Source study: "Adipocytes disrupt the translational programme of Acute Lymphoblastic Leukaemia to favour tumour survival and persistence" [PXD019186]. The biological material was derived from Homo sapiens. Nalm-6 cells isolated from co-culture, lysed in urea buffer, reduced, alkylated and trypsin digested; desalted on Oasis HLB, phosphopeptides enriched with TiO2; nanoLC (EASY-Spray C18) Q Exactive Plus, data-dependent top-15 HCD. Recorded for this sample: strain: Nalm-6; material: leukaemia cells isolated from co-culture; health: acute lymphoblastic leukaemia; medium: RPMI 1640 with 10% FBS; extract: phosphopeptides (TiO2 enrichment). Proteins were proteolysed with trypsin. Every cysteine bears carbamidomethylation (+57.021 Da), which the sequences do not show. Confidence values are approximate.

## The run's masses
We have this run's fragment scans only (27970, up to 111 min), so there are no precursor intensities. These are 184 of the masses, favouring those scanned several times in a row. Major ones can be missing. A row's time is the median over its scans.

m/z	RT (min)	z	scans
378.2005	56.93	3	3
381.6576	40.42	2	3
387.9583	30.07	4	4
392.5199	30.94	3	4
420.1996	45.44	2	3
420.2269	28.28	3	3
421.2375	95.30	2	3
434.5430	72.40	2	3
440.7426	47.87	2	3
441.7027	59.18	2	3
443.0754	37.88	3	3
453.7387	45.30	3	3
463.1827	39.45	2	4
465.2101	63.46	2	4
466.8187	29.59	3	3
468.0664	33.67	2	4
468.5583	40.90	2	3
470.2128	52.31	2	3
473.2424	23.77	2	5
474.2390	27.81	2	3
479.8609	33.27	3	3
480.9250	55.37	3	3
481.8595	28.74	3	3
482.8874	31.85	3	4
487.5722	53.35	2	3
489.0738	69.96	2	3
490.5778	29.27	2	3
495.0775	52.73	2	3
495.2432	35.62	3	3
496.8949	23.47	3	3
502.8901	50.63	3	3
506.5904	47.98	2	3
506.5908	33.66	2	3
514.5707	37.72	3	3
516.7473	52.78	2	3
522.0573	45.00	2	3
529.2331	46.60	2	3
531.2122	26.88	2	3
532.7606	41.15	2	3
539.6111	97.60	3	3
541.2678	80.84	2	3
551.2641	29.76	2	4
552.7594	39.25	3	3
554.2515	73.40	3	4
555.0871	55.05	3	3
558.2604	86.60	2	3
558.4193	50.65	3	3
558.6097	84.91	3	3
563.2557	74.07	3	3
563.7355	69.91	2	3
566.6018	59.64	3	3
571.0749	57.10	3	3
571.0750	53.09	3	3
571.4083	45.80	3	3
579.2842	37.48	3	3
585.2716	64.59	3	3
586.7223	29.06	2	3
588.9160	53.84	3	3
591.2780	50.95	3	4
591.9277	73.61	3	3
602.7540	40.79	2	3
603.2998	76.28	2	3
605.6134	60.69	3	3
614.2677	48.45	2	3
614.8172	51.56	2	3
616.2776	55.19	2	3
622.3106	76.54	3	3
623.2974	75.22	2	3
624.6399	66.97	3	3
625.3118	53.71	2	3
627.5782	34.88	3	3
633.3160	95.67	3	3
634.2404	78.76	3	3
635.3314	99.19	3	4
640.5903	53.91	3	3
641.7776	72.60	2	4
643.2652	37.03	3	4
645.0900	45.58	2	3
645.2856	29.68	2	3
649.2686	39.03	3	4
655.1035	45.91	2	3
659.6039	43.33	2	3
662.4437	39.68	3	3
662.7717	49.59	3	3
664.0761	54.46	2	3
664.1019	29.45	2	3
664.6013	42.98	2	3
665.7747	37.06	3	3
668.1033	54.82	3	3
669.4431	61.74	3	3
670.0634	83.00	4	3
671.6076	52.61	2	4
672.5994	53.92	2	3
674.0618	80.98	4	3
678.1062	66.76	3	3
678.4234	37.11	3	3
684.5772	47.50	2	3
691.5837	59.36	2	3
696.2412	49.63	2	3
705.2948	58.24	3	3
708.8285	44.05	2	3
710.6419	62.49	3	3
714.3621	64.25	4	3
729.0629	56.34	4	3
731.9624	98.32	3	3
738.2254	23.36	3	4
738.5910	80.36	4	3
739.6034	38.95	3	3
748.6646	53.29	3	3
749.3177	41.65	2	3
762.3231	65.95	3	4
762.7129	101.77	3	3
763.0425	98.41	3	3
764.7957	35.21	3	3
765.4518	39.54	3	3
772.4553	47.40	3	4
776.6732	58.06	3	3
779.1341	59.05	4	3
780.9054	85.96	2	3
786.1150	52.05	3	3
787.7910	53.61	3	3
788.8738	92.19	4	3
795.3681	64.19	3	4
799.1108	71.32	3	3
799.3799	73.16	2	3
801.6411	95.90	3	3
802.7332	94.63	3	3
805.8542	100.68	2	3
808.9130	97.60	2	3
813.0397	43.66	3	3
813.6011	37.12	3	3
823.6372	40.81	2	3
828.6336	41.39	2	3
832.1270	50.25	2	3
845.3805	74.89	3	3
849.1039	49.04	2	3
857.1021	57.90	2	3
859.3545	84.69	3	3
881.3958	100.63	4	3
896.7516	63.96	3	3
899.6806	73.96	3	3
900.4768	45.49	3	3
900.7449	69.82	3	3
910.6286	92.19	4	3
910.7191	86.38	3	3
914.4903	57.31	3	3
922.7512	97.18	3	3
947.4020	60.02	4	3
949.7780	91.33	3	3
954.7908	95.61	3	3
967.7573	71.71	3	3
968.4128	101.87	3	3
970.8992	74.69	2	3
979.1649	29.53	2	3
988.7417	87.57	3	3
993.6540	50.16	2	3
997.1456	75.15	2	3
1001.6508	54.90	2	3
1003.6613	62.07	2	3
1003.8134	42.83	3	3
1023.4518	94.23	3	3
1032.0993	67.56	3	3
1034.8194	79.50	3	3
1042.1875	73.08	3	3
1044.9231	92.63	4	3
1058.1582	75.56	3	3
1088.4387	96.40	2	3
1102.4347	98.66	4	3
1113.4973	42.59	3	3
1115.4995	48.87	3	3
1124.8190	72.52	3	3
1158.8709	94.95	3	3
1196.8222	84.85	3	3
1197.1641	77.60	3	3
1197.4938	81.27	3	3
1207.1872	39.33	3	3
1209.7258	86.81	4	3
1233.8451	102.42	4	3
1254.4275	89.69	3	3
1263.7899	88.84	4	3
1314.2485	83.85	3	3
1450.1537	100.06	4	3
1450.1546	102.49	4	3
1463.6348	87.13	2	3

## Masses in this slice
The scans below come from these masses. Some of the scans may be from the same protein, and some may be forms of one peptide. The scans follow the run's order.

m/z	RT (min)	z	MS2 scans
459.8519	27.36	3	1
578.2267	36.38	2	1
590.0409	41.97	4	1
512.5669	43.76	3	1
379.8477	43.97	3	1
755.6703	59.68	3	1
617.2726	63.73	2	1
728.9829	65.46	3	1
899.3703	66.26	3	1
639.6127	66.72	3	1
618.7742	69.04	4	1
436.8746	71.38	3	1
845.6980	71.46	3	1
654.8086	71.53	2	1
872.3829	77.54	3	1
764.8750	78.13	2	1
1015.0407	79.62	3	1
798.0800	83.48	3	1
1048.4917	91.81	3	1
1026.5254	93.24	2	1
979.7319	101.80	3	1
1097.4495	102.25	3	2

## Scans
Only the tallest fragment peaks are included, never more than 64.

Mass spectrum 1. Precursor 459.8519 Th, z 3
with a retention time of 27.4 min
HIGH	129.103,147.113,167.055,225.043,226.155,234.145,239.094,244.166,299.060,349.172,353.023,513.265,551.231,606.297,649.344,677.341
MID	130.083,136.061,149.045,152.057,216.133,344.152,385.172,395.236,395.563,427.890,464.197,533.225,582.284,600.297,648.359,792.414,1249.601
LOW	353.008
Assignments: {"y5": 551.231, "y2": 234.145, "y1-H2O": 129.103, "y3": 349.172, "y1": 147.113, "b5-H3PO4": 513.265, "b2": 216.133, "y5-H2O": 533.225, "b6-H3PO4": 600.297, "y4": 464.197}
Ranked matches:
- KSLS[Phospho]DSESDDSK: toss-up, 40%
- KS[Phospho]LSDSESDDSK: long shot, 35%
- KSLSDS[Phospho]ESDDSK: long shot, 25%
Source protein: Chromobox protein homolog 3 (CBX3, Q13185)

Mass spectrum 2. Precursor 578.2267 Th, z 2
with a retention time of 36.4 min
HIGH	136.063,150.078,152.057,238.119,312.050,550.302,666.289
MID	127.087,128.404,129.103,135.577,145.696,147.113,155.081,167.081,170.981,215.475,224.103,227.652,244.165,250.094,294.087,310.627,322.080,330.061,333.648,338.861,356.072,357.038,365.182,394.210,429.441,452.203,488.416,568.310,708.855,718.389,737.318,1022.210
Assignments: {"y6": 666.289, "a3": 294.087, "y6 2+": 333.648, "y6-H3PO4": 568.310, "y2": 244.165, "y9-H3PO4 2+": 452.203, "b3-H3PO4": 224.103, "b2": 155.081, "a2": 127.087, "b3": 322.080, "y1-H2O": 129.103, "y1": 147.113, "y7": 737.318}
Ranked matches:
- GPS[Phospho]PAPASS[Phospho]PK: likely, 70%
- GPS[Phospho]PAPAS[Phospho]SPK: long shot, 25%
Source protein: Splicing factor, arginine/serine-rich 19 (SCAF1, Q9H7N4)

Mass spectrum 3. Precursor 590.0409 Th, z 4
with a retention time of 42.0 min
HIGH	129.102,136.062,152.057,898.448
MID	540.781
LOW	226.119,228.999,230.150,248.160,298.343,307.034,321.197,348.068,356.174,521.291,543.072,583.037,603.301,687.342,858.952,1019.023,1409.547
Assignments: {"y1-H2O": 129.102, "y8": 898.448, "y5": 603.301, "y2": 248.160, "b2": 230.150}
Ranked matches:
- TKPTQAAGPSS[Phospho]PQKPPTPEETK: toss-up, 40%
- TKPTQAAGPS[Phospho]SPQKPPTPEETK: long shot, 10%
Source protein: DNA repair protein XRCC1 (XRCC1, P18887), if the peptide is right

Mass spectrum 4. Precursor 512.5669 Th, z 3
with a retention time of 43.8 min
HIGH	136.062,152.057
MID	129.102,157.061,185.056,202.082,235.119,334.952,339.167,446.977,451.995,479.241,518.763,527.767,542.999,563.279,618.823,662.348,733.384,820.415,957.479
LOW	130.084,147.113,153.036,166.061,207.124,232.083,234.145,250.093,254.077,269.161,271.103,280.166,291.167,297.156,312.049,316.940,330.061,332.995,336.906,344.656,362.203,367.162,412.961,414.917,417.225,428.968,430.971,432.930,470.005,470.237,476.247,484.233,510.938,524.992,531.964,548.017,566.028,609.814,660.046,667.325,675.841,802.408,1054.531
Assignments: {"y9": 820.415, "y6": 563.279, "y11 2+": 527.767, "y13-H3PO4 2+": 618.823, "y10 2+": 479.241, "y11-H2O 2+": 518.763, "y7": 662.348, "y8": 733.384, "y10": 957.479, "b2-NH3": 185.056, "b2": 202.082, "y1-H2O": 129.102, "y3": 291.167, "y11": 1054.531, "y10-H2O 2+": 470.237, "y9-H2O": 802.408, "b3-H3PO4": 271.103, "y4": 362.203, "y2": 234.145, "y1": 147.113, "y14-H3PO4 2+": 675.841, "y5": 476.247, "y1-NH3": 130.084}
Ranked matches:
- SNS[Phospho]LPHSAVSNAGSK: near certain, 99%
Source protein: WD repeat-containing protein 20 (WDR20, Q8TBZ3)

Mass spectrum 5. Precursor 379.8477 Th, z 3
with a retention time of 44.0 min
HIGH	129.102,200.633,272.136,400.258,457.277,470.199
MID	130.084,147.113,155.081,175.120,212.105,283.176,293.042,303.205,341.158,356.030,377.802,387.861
Assignments: {"b4-H3PO4": 470.199, "y5": 457.277, "y1-H2O": 129.102, "y4": 400.258, "y4 2+": 200.633, "b2": 272.136, "y1": 147.113, "b3-H3PO4": 341.158, "int. GP": 155.081, "y3": 303.205, "int. GPG": 212.105, "y1-NH3": 130.084}
Ranked matches:
- RDS[Phospho]ELGPGVK: near certain, 99%
Source protein: Formin-like protein 1 (FMNL1, O95466)

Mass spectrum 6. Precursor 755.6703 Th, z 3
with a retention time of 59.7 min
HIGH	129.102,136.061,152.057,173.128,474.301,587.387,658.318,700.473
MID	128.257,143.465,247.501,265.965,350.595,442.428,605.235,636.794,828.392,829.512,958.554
Assignments: {"y1-H2O": 129.102, "y4": 474.301, "y5": 587.387, "y6": 700.473, "y7": 829.512, "y8": 958.554, "b10-H3PO4 2+": 605.235}
Ranked matches:
- S[Phospho]LKESEQES[Phospho]EEEILAQKK: long shot, 35%
- S[Phospho]LKES[Phospho]EQESEEEILAQKK: long shot, 30%
- SLKES[Phospho]EQES[Phospho]EEEILAQKK: long shot, 25%
Source protein: HIRA-interacting protein 3 (HIRIP3, Q9BW71)

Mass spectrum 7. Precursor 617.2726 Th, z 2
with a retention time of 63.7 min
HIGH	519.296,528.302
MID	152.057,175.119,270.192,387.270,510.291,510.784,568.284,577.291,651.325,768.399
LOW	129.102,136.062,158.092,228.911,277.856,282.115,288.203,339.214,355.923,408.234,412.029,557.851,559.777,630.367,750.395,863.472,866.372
Assignments: {"parent-H3PO4 2+": 568.284, "y1": 175.119, "b2": 270.192, "y3": 387.270, "b3-H3PO4": 339.214, "y2": 288.203, "y7-H3PO4": 866.372, "y1-NH3": 158.092}
Ranked matches:
- RLS[Phospho]S[Phospho]QDVLR: near certain, 99%
Source protein: Histone acetyltransferase KAT6A (KAT6A, Q92794)

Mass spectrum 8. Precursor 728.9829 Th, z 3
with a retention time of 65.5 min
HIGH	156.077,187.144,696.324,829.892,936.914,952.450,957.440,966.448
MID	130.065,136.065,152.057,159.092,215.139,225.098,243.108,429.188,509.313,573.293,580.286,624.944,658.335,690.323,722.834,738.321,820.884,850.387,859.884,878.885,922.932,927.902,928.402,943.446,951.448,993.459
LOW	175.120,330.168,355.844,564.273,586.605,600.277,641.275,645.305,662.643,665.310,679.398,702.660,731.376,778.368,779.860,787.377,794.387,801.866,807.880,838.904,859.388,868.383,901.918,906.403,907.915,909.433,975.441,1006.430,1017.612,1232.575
Assignments: {"b15-H3PO4 2+": 829.892, "y1": 156.077, "y16-H3PO4 2+": 936.914, "parent-H3PO4 3+": 696.324, "b17-H3PO4 2+": 966.448, "a2": 187.144, "b16-H3PO4 2+": 922.932, "y2": 243.108, "y2-H2O": 225.098, "y15 2+": 928.402, "y3": 429.188, "b15 2+": 878.885, "y6": 738.321, "immonium W": 159.092, "y11 2+": 658.335, "b2": 215.139, "y10 2+": 580.286, "y17-H3PO4 2+": 993.459, "y13 2+": 787.377, "y8": 906.403, "y13-H2O 2+": 778.368, "b17-H2O 2+": 1006.430, "y5": 641.275, "b3": 330.168}
Ranked matches:
- TLDS[Phospho]DEERPRPAPPDWSH: near certain, 99%
Source protein: HIRA-interacting protein 3 (HIRIP3, Q9BW71)

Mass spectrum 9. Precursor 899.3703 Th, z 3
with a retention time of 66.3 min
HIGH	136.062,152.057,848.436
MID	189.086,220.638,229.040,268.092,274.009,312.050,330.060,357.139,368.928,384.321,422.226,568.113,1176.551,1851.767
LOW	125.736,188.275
Assignments: {"y8": 848.436, "b4-H2O": 357.139, "y4": 422.226, "y11": 1176.551, "a2": 189.086}
Ranked matches:
- DTSATSQS[Phospho]VNGS[Phospho]PQAEQPSLESTSK: long shot, 10%
- DTS[Phospho]ATSQSVNGS[Phospho]PQAEQPSLESTSK: long shot, 10%
- DTSATS[Phospho]QSVNGS[Phospho]PQAEQPSLESTSK: long shot, 10%
- DT[Phospho]SATSQSVNGS[Phospho]PQAEQPSLESTSK: long shot, 5%
Source protein: Zinc finger C3HC-type protein 1 (ZC3HC1, Q86WB0), if the peptide is right

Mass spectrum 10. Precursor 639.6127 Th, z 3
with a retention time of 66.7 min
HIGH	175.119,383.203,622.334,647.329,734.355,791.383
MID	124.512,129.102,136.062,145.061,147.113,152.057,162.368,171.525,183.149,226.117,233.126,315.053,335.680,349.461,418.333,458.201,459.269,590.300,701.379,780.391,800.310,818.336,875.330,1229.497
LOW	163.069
Assignments: {"y8": 791.383, "y6": 647.329, "y1": 175.119, "y7": 734.355, "b8-H3PO4": 818.336, "y4": 459.269, "b9-H3PO4 2+": 458.201, "b2": 145.061}
Ranked matches:
- SGSS[Phospho]MKEEPLGSGMNAVR: toss-up, 45%
- SGS[Phospho]SMKEEPLGSGMNAVR: toss-up, 45%
- S[Phospho]GSSMKEEPLGSGMNAVR: long shot, 10%
Source protein: Transcription factor COE1 (EBF1, Q9UH73)

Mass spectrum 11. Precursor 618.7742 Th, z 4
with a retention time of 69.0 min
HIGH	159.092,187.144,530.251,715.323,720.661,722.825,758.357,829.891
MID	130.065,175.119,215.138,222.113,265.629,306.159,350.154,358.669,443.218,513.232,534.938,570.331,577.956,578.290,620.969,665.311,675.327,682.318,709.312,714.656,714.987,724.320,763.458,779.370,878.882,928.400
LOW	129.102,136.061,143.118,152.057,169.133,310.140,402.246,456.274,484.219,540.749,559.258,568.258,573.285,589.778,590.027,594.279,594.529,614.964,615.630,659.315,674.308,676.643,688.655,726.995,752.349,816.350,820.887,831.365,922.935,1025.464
Compared with scan 8, the neutral mass is about 287.14 Da heavier. Recurring here: that scan's b2 and b15 2+. Moved by the same mass: that scan's y1 to 443.218 (y3 here), y2 to 530.251 (y4 here), y5 to 928.400 (y7 here), y6 to 1025.464 (y8 here).
Assignments: {"a2": 187.144, "b15-H3PO4 2+": 829.891, "immonium W": 159.092, "y4": 530.251, "y3": 443.218, "y1": 175.119, "y7": 928.400, "y15 3+": 620.969, "y8 2+": 513.232, "b12 2+": 724.320, "b2": 215.138, "b15 2+": 878.882, "y11 2+": 675.327, "y5 2+": 358.669, "y3 2+": 222.113, "y14 3+ 13C": 578.290, "y5-NH3 2+": 350.154, "y2": 306.159, "y13 3+": 534.938, "y4 2+": 265.629, "y14 3+": 577.956, "y6": 831.365, "parent-H3PO4 4+ 13C": 594.529, "b16-H3PO4 2+": 922.935, "parent-H3PO4 4+": 594.279, "y16 3+": 659.315, "y7 3+": 310.140, "y8": 1025.464}
Ranked matches:
- TLDS[Phospho]DEERPRPAPPDWSHMR: very likely, 90%
- T[Phospho]LDSDEERPRPAPPDWSHMR: long shot, 10%
Source protein: HIRA-interacting protein 3 (HIRIP3, Q9BW71)

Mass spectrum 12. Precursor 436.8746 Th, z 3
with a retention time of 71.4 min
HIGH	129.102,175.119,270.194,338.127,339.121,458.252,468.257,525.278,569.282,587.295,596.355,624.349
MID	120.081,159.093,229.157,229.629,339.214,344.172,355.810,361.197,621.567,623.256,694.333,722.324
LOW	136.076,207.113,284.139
Assignments: {"y3": 458.252, "b5-H3PO4": 525.278, "y1": 175.119, "y4-H2O": 569.282, "b6-H3PO4": 624.349, "b4-H3PO4": 468.257, "b2": 270.194, "y4": 587.295, "y3 2+": 229.629, "immonium W": 159.093, "b5": 623.256, "b3-H3PO4": 339.214, "y2-NH3": 344.172, "y2": 361.197, "a6": 694.333, "b6": 722.324, "int. PW": 284.139}
Ranked matches:
- RLS[Phospho]EGVEPWR: near certain, 99%
Source protein: Histone acetyltransferase KAT6A (KAT6A, Q92794)

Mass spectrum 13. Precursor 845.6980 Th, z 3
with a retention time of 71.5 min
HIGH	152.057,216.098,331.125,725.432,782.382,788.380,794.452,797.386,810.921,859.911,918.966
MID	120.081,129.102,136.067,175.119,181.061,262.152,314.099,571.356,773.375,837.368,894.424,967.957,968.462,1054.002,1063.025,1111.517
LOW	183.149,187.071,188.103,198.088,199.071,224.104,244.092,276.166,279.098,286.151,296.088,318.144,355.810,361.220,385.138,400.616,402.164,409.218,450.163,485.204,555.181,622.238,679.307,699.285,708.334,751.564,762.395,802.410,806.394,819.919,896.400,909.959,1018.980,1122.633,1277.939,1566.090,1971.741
Assignments: {"y7": 725.432, "y8-H3PO4": 794.452, "y16-H3PO4 2+": 810.921, "b2": 216.098, "b3": 331.125, "y16 2+": 859.911, "y18-H3PO4 2+ 13C": 968.462, "y20-H3PO4 2+": 1054.002, "b3-NH3": 314.099, "y5": 571.356, "y21-H3PO4 2+": 1111.517, "y18-H3PO4 2+": 967.957, "y2": 262.152, "y17-H3PO4 2+": 894.424, "immonium F": 120.081, "y1": 175.119, "b2-NH3": 199.071, "y3": 361.220, "y15-H3PO4 2+": 762.395, "b2-H2O": 198.088, "b5-H2O": 485.204, "b4": 402.164, "y11-H3PO4": 1122.633, "int. DA": 187.071, "b4-NH3": 385.138, "int. QD": 244.092, "a2": 188.103}
Ranked matches:
- SQDATFS[Phospho]PGSEQAEKS[Phospho]PGPIVSR: near certain, 99%
Source protein: Zinc finger C3HC-type protein 1 (ZC3HC1, Q86WB0)

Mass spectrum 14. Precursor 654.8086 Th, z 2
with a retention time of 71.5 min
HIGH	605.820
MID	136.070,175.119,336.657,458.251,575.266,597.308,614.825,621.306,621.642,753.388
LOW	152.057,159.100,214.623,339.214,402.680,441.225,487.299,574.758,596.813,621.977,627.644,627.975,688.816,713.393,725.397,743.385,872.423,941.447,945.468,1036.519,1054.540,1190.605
Assignments: {"parent-H3PO4 2+": 605.820, "y3": 458.251, "y1": 175.119, "b7-H3PO4": 753.388, "y7": 872.423, "y9-H3PO4": 1054.540, "y3-NH3": 441.225, "y8-H3PO4": 941.447, "b3-H3PO4": 339.214, "y6": 743.385, "b9-H3PO4": 1036.519}
Ranked matches:
- RLS[Phospho]EGVEPWR: near certain, 99%
Source protein: Histone acetyltransferase KAT6A (KAT6A, Q92794)

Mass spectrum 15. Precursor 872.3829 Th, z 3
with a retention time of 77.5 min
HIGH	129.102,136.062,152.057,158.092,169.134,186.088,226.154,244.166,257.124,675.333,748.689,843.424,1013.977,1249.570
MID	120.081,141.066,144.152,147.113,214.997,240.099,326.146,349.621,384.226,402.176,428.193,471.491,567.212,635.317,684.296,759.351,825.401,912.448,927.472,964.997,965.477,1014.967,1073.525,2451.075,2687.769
Assignments: {"y2": 244.166, "b2": 186.088, "y9": 843.424, "a2": 158.092, "b3": 257.124, "y2-H2O": 226.154, "y19-H3PO4 2+": 1013.977, "b11": 1249.570, "y7": 675.333, "y1-H2O": 129.102, "y10-H3PO4": 912.448, "b4-H2O": 326.146, "int. PLRS[Phospho]PQ": 759.351, "y1": 147.113, "y4-H2O": 384.226, "b3-NH3": 240.099, "immonium F": 120.081}
Ranked matches:
- NAASFPLRS[Phospho]PQPVCS[Phospho]PAGSEGTPK: very likely, 90%
Source protein: Nipped-B-like protein (NIPBL, Q6KC79)

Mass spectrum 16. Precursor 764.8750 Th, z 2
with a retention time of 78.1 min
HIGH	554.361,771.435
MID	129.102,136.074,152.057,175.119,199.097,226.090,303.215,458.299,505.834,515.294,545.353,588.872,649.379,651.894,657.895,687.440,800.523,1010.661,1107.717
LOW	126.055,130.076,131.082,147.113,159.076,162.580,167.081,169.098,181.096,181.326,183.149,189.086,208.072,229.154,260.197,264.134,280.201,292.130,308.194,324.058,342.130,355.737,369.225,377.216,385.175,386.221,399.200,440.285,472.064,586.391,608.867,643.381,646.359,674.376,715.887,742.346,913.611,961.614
Assignments: {"y10 2+": 554.361, "y4": 458.299, "y10": 1107.717, "y10-H2O 2+": 545.353, "y7": 800.523, "y9 2+": 505.834, "y1-H2O": 129.102, "y9": 1010.661, "y11-H3PO4 2+": 588.872, "y6": 687.440, "b3-H3PO4": 324.058, "y8": 913.611, "parent-H3PO4 2+": 715.887, "y1": 147.113, "y5": 586.391, "y4-H2O": 440.285, "y2": 260.197}
Ranked matches:
- S[Phospho]SS[Phospho]PPILTKPTLK: likely, 70%
- SS[Phospho]S[Phospho]PPILTKPTLK: long shot, 25%
Source protein: Histone acetyltransferase KAT6A (KAT6A, Q92794)

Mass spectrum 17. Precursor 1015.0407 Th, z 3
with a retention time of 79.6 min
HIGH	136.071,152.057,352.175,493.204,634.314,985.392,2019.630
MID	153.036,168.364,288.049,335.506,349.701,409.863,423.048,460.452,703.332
Assignments: {"y9 2+": 493.204, "y6": 634.314, "y9": 985.392, "y7-H3PO4 2+": 352.175, "y7-H3PO4": 703.332}
Ranked matches:
- SGSMEEDVDTS[Phospho]PGGDYYTSPSS[Phospho]PTSSSR: long shot, 15%
- SGSMEEDVDTSPGGDYYTS[Phospho]PSS[Phospho]PTSSSR: long shot, 15%
- SGSMEEDVDTSPGGDYY[Phospho]TSPSS[Phospho]PTSSSR: long shot, 10%
- S[Phospho]GSMEEDVDTSPGGDYYTSPSS[Phospho]PTSSSR: long shot, 5%
Source protein: Nuclear factor 1 C-type (NFIC, P08651), if the peptide is right

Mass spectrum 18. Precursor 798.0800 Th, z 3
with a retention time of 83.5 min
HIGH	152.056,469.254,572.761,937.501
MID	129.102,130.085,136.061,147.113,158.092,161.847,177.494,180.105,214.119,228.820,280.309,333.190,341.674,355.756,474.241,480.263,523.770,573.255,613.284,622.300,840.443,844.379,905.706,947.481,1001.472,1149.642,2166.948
Assignments: {"y9": 937.501, "b11 2+": 572.761, "y9 2+": 469.254, "b12 2+": 622.300, "y8": 840.443, "b8": 844.379, "y11": 1149.642, "y1-H2O": 129.102, "b10-H3PO4 2+": 474.241, "b10-H3PO4": 947.481, "b11-H3PO4 2+": 523.770, "b12-H2O 2+": 613.284, "y1": 147.113, "int. NV": 214.119, "y1-NH3": 130.085}
Ranked matches:
- SPRPAS[Phospho]PASNVVVLPSGSTVYVK: toss-up, 55%
- S[Phospho]PRPASPASNVVVLPSGSTVYVK: long shot, 30%
Source protein: BRCA2-interacting transcriptional repressor EMSY (EMSY, Q7Z589)

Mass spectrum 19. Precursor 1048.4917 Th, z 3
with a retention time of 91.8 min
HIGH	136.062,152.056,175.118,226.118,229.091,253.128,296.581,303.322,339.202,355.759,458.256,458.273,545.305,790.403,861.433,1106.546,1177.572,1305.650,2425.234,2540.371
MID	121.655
Assignments: {"y4": 458.273, "y13": 1177.572, "y14": 1305.650, "y12": 1106.546, "y9": 861.433, "y5": 545.305, "y8": 790.403, "int. PAG": 226.118, "y1": 175.118}
Ranked matches:
- TS[Phospho]PVTASDPAGPSYAAATLQASSAASSASPVSR: toss-up, 40%
- TSPVTASDPAGPSY[Phospho]AAATLQASSAASSASPVSR: long shot, 20%
- TSPVTAS[Phospho]DPAGPSYAAATLQASSAASSASPVSR: long shot, 10%
- TSPVTASDPAGPS[Phospho]YAAATLQASSAASSASPVSR: long shot, 5%
Source protein: DNA repair protein XRCC1 (XRCC1, P18887), if the peptide is right

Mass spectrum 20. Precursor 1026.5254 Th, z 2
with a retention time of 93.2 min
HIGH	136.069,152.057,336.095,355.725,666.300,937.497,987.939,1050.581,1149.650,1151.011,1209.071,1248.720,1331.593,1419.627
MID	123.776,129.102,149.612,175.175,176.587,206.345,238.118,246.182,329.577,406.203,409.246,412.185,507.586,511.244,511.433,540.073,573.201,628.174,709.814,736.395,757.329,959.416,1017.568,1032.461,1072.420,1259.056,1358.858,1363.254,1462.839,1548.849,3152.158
Assignments: {"y9": 937.497, "y11": 1149.650, "y10": 1050.581, "y12": 1248.720, "b3": 336.095, "b3-H3PO4": 238.118, "b11-H3PO4": 1017.568, "y3": 409.246, "b6-H2O": 573.201, "y1-H2O": 129.102, "y15": 1548.849, "y2": 246.182}
Ranked matches:
- PAS[Phospho]PASNVVVLPSGSTVYVK: very likely, 90%
Source protein: BRCA2-interacting transcriptional repressor EMSY (EMSY, Q7Z589)

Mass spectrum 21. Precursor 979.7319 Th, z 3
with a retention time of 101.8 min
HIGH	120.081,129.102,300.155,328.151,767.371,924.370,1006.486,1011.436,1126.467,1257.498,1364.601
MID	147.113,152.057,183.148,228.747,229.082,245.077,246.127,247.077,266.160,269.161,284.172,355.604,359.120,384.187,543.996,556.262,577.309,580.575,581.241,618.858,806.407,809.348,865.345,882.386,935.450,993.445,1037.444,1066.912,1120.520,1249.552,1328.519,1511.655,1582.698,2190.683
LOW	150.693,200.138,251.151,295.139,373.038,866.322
Assignments: {"b13": 1364.601, "immonium F": 120.081, "y10-H3PO4": 1126.467, "b3": 328.151, "y7-H3PO4": 767.371, "y11-H3PO4": 1257.498, "y9-H3PO4": 1011.436, "b9": 1006.486, "y1-H2O": 129.102, "a3": 300.155, "b8": 935.450, "y8-H3PO4": 882.386, "y7": 865.345, "y2-H2O": 266.160, "y2": 284.172, "b15": 1582.698, "int. MD": 247.077, "b2": 229.082, "b12": 1249.552, "b5": 556.262, "b7": 806.407, "b14": 1511.655, "int. ED": 245.077, "int. GGED": 359.120, "b11": 1120.520, "y1": 147.113, "y7-H3PO4 2+": 384.187, "int. LH": 251.151}
Ranked matches:
- [Acetyl]-ADVLDLHEAGGEDFAMDEDGDES[Phospho]IHK: near certain, 99%
Source protein: RNA-binding protein 8A (RBM8A, Q9Y5S9)

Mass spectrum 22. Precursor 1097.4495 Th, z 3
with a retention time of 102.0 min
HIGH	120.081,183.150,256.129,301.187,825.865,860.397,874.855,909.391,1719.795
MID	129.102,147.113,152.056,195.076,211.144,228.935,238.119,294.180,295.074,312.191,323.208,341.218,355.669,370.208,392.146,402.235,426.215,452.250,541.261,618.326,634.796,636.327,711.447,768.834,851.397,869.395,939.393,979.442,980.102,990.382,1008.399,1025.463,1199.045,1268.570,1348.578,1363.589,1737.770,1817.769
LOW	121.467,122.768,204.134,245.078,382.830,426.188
Assignments: {"y3": 301.187, "y16-H3PO4 2+": 909.391, "immonium F": 120.081, "b3": 256.129, "b3-H2O": 238.119, "int. PITND": 541.261, "y16-H3PO4": 1817.769, "y6-H3PO4": 618.326, "y1-H2O": 129.102, "int. PIT": 312.191, "int. DEF": 392.146, "y13 2+": 768.834, "y11-H3PO4": 1268.570, "y4-H3PO4": 370.208, "y9-H3PO4": 1025.463, "int. PIT-H2O": 294.180, "b5-H2O": 452.250, "y11-H3PO4 2+": 634.796, "y1": 147.113, "y8": 1008.399, "y2": 204.134}
Ranked matches:
- ASPITNDGEDEFVPS[Phospho]DGLDKDEYTFS[Phospho]PGK: likely, 80%
- ASPITNDGEDEFVPS[Phospho]DGLDKDEYT[Phospho]FSPGK: long shot, 5%
Source protein: DNA topoisomerase 2-beta (TOP2B, Q02880)

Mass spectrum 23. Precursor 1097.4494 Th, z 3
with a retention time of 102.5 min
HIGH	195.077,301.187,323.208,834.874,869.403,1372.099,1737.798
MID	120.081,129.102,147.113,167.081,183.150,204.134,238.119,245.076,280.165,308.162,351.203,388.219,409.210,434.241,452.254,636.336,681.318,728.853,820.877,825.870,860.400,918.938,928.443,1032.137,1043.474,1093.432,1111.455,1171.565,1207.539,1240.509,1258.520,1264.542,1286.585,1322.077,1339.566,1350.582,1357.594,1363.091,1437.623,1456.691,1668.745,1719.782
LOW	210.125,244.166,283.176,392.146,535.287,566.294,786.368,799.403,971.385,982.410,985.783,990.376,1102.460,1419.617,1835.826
Assignments: {"y16-H3PO4 2+": 869.403, "y16-H3PO4": 1737.798, "y3": 301.187, "y4": 388.219, "y17-H3PO4 2+": 918.938, "immonium F": 120.081, "y13 2+": 728.853, "b4-H3PO4": 351.203, "b11-H3PO4": 1111.455, "y24-H3PO4 2+": 1322.077, "y13": 1456.691, "y10": 1171.565, "y22-H3PO4 2+": 1207.539, "b13-H3PO4": 1357.594, "y9": 1043.474, "b3-H3PO4": 238.119, "b5-H3PO4": 452.254, "b12-H3PO4": 1258.520, "y8": 928.443, "y15-H3PO4 2+": 820.877, "int. ED": 245.076, "y11": 1286.585, "b7-H3PO4": 681.318, "y6": 636.336, "y1-H2O": 129.102, "y1": 147.113, "y2": 204.134, "y7": 799.403, "b10-H3PO4": 982.410, "y14 2+": 786.368, "b6-H3PO4": 566.294, "y3-H2O": 283.176, "y5": 535.287, "int. DEF": 392.146}
Ranked matches:
- AS[Phospho]PITNDGEDEFVPS[Phospho]DGLDKDEYTFSPGK: very likely, 95%
Source protein: DNA topoisomerase 2-beta (TOP2B, Q02880)

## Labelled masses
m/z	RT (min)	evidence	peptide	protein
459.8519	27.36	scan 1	KSLS[Phospho]DSESDDSK (site uncertain)	CBX3
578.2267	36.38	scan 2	GPS[Phospho]PAPASS[Phospho]PK (site uncertain)	SCAF1
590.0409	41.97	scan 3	TKPTQAAGPSS[Phospho]PQKPPTPEETK (only a guess)	XRCC1, if the peptide is right
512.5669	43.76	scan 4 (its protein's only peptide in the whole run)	SNS[Phospho]LPHSAVSNAGSK	WDR20 (rests on one peptide)
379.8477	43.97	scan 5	RDS[Phospho]ELGPGVK	FMNL1
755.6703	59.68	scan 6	S[Phospho]LKESEQES[Phospho]EEEILAQKK (site uncertain)	HIRIP3
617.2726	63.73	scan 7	RLS[Phospho]S[Phospho]QDVLR	KAT6A
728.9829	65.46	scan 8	TLDS[Phospho]DEERPRPAPPDWSH	HIRIP3
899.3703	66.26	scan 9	DTSATSQS[Phospho]VNGS[Phospho]PQAEQPSLESTSK (only a guess)	ZC3HC1, if the peptide is right
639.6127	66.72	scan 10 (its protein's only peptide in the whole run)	SGSS[Phospho]MKEEPLGSGMNAVR (site uncertain)	EBF1 (rests on one peptide)
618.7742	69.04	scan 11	TLDS[Phospho]DEERPRPAPPDWSHMR (site uncertain)	HIRIP3
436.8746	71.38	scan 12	RLS[Phospho]EGVEPWR	KAT6A
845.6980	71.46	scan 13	SQDATFS[Phospho]PGSEQAEKS[Phospho]PGPIVSR	ZC3HC1
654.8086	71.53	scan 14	RLS[Phospho]EGVEPWR	KAT6A
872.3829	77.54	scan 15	NAASFPLRS[Phospho]PQPVCS[Phospho]PAGSEGTPK	NIPBL
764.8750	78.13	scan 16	S[Phospho]SS[Phospho]PPILTKPTLK (site uncertain)	KAT6A
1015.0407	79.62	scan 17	SGSMEEDVDTS[Phospho]PGGDYYTSPSS[Phospho]PTSSSR (only a guess)	NFIC, if the peptide is right
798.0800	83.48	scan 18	SPRPAS[Phospho]PASNVVVLPSGSTVYVK (site uncertain)	EMSY
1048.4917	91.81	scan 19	TS[Phospho]PVTASDPAGPSYAAATLQASSAASSASPVSR (only a guess)	XRCC1, if the peptide is right
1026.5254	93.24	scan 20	PAS[Phospho]PASNVVVLPSGSTVYVK	EMSY
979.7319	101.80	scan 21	[Acetyl]-ADVLDLHEAGGEDFAMDEDGDES[Phospho]IHK	RBM8A
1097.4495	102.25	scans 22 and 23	AS[Phospho]PITNDGEDEFVPS[Phospho]DGLDKDEYTFSPGK	TOP2B

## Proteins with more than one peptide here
- Scans 6, 8 and 11: 3 peptides of HIRA-interacting protein 3 (HIRIP3, Q9BW71). These scans cover residues 219-236 and 527-546 of its 556 residues.
- Scans 7, 12, 14 and 16: 3 peptides of Histone acetyltransferase KAT6A (KAT6A, Q92794). These scans cover residues 939-948, 999-1011 and 1087-1095 of its 2004 residues.
- Scans 18 and 20: 2 peptides of BRCA2-interacting transcriptional repressor EMSY (EMSY, Q7Z589). These scans cover residues 168-190 of its 1322 residues.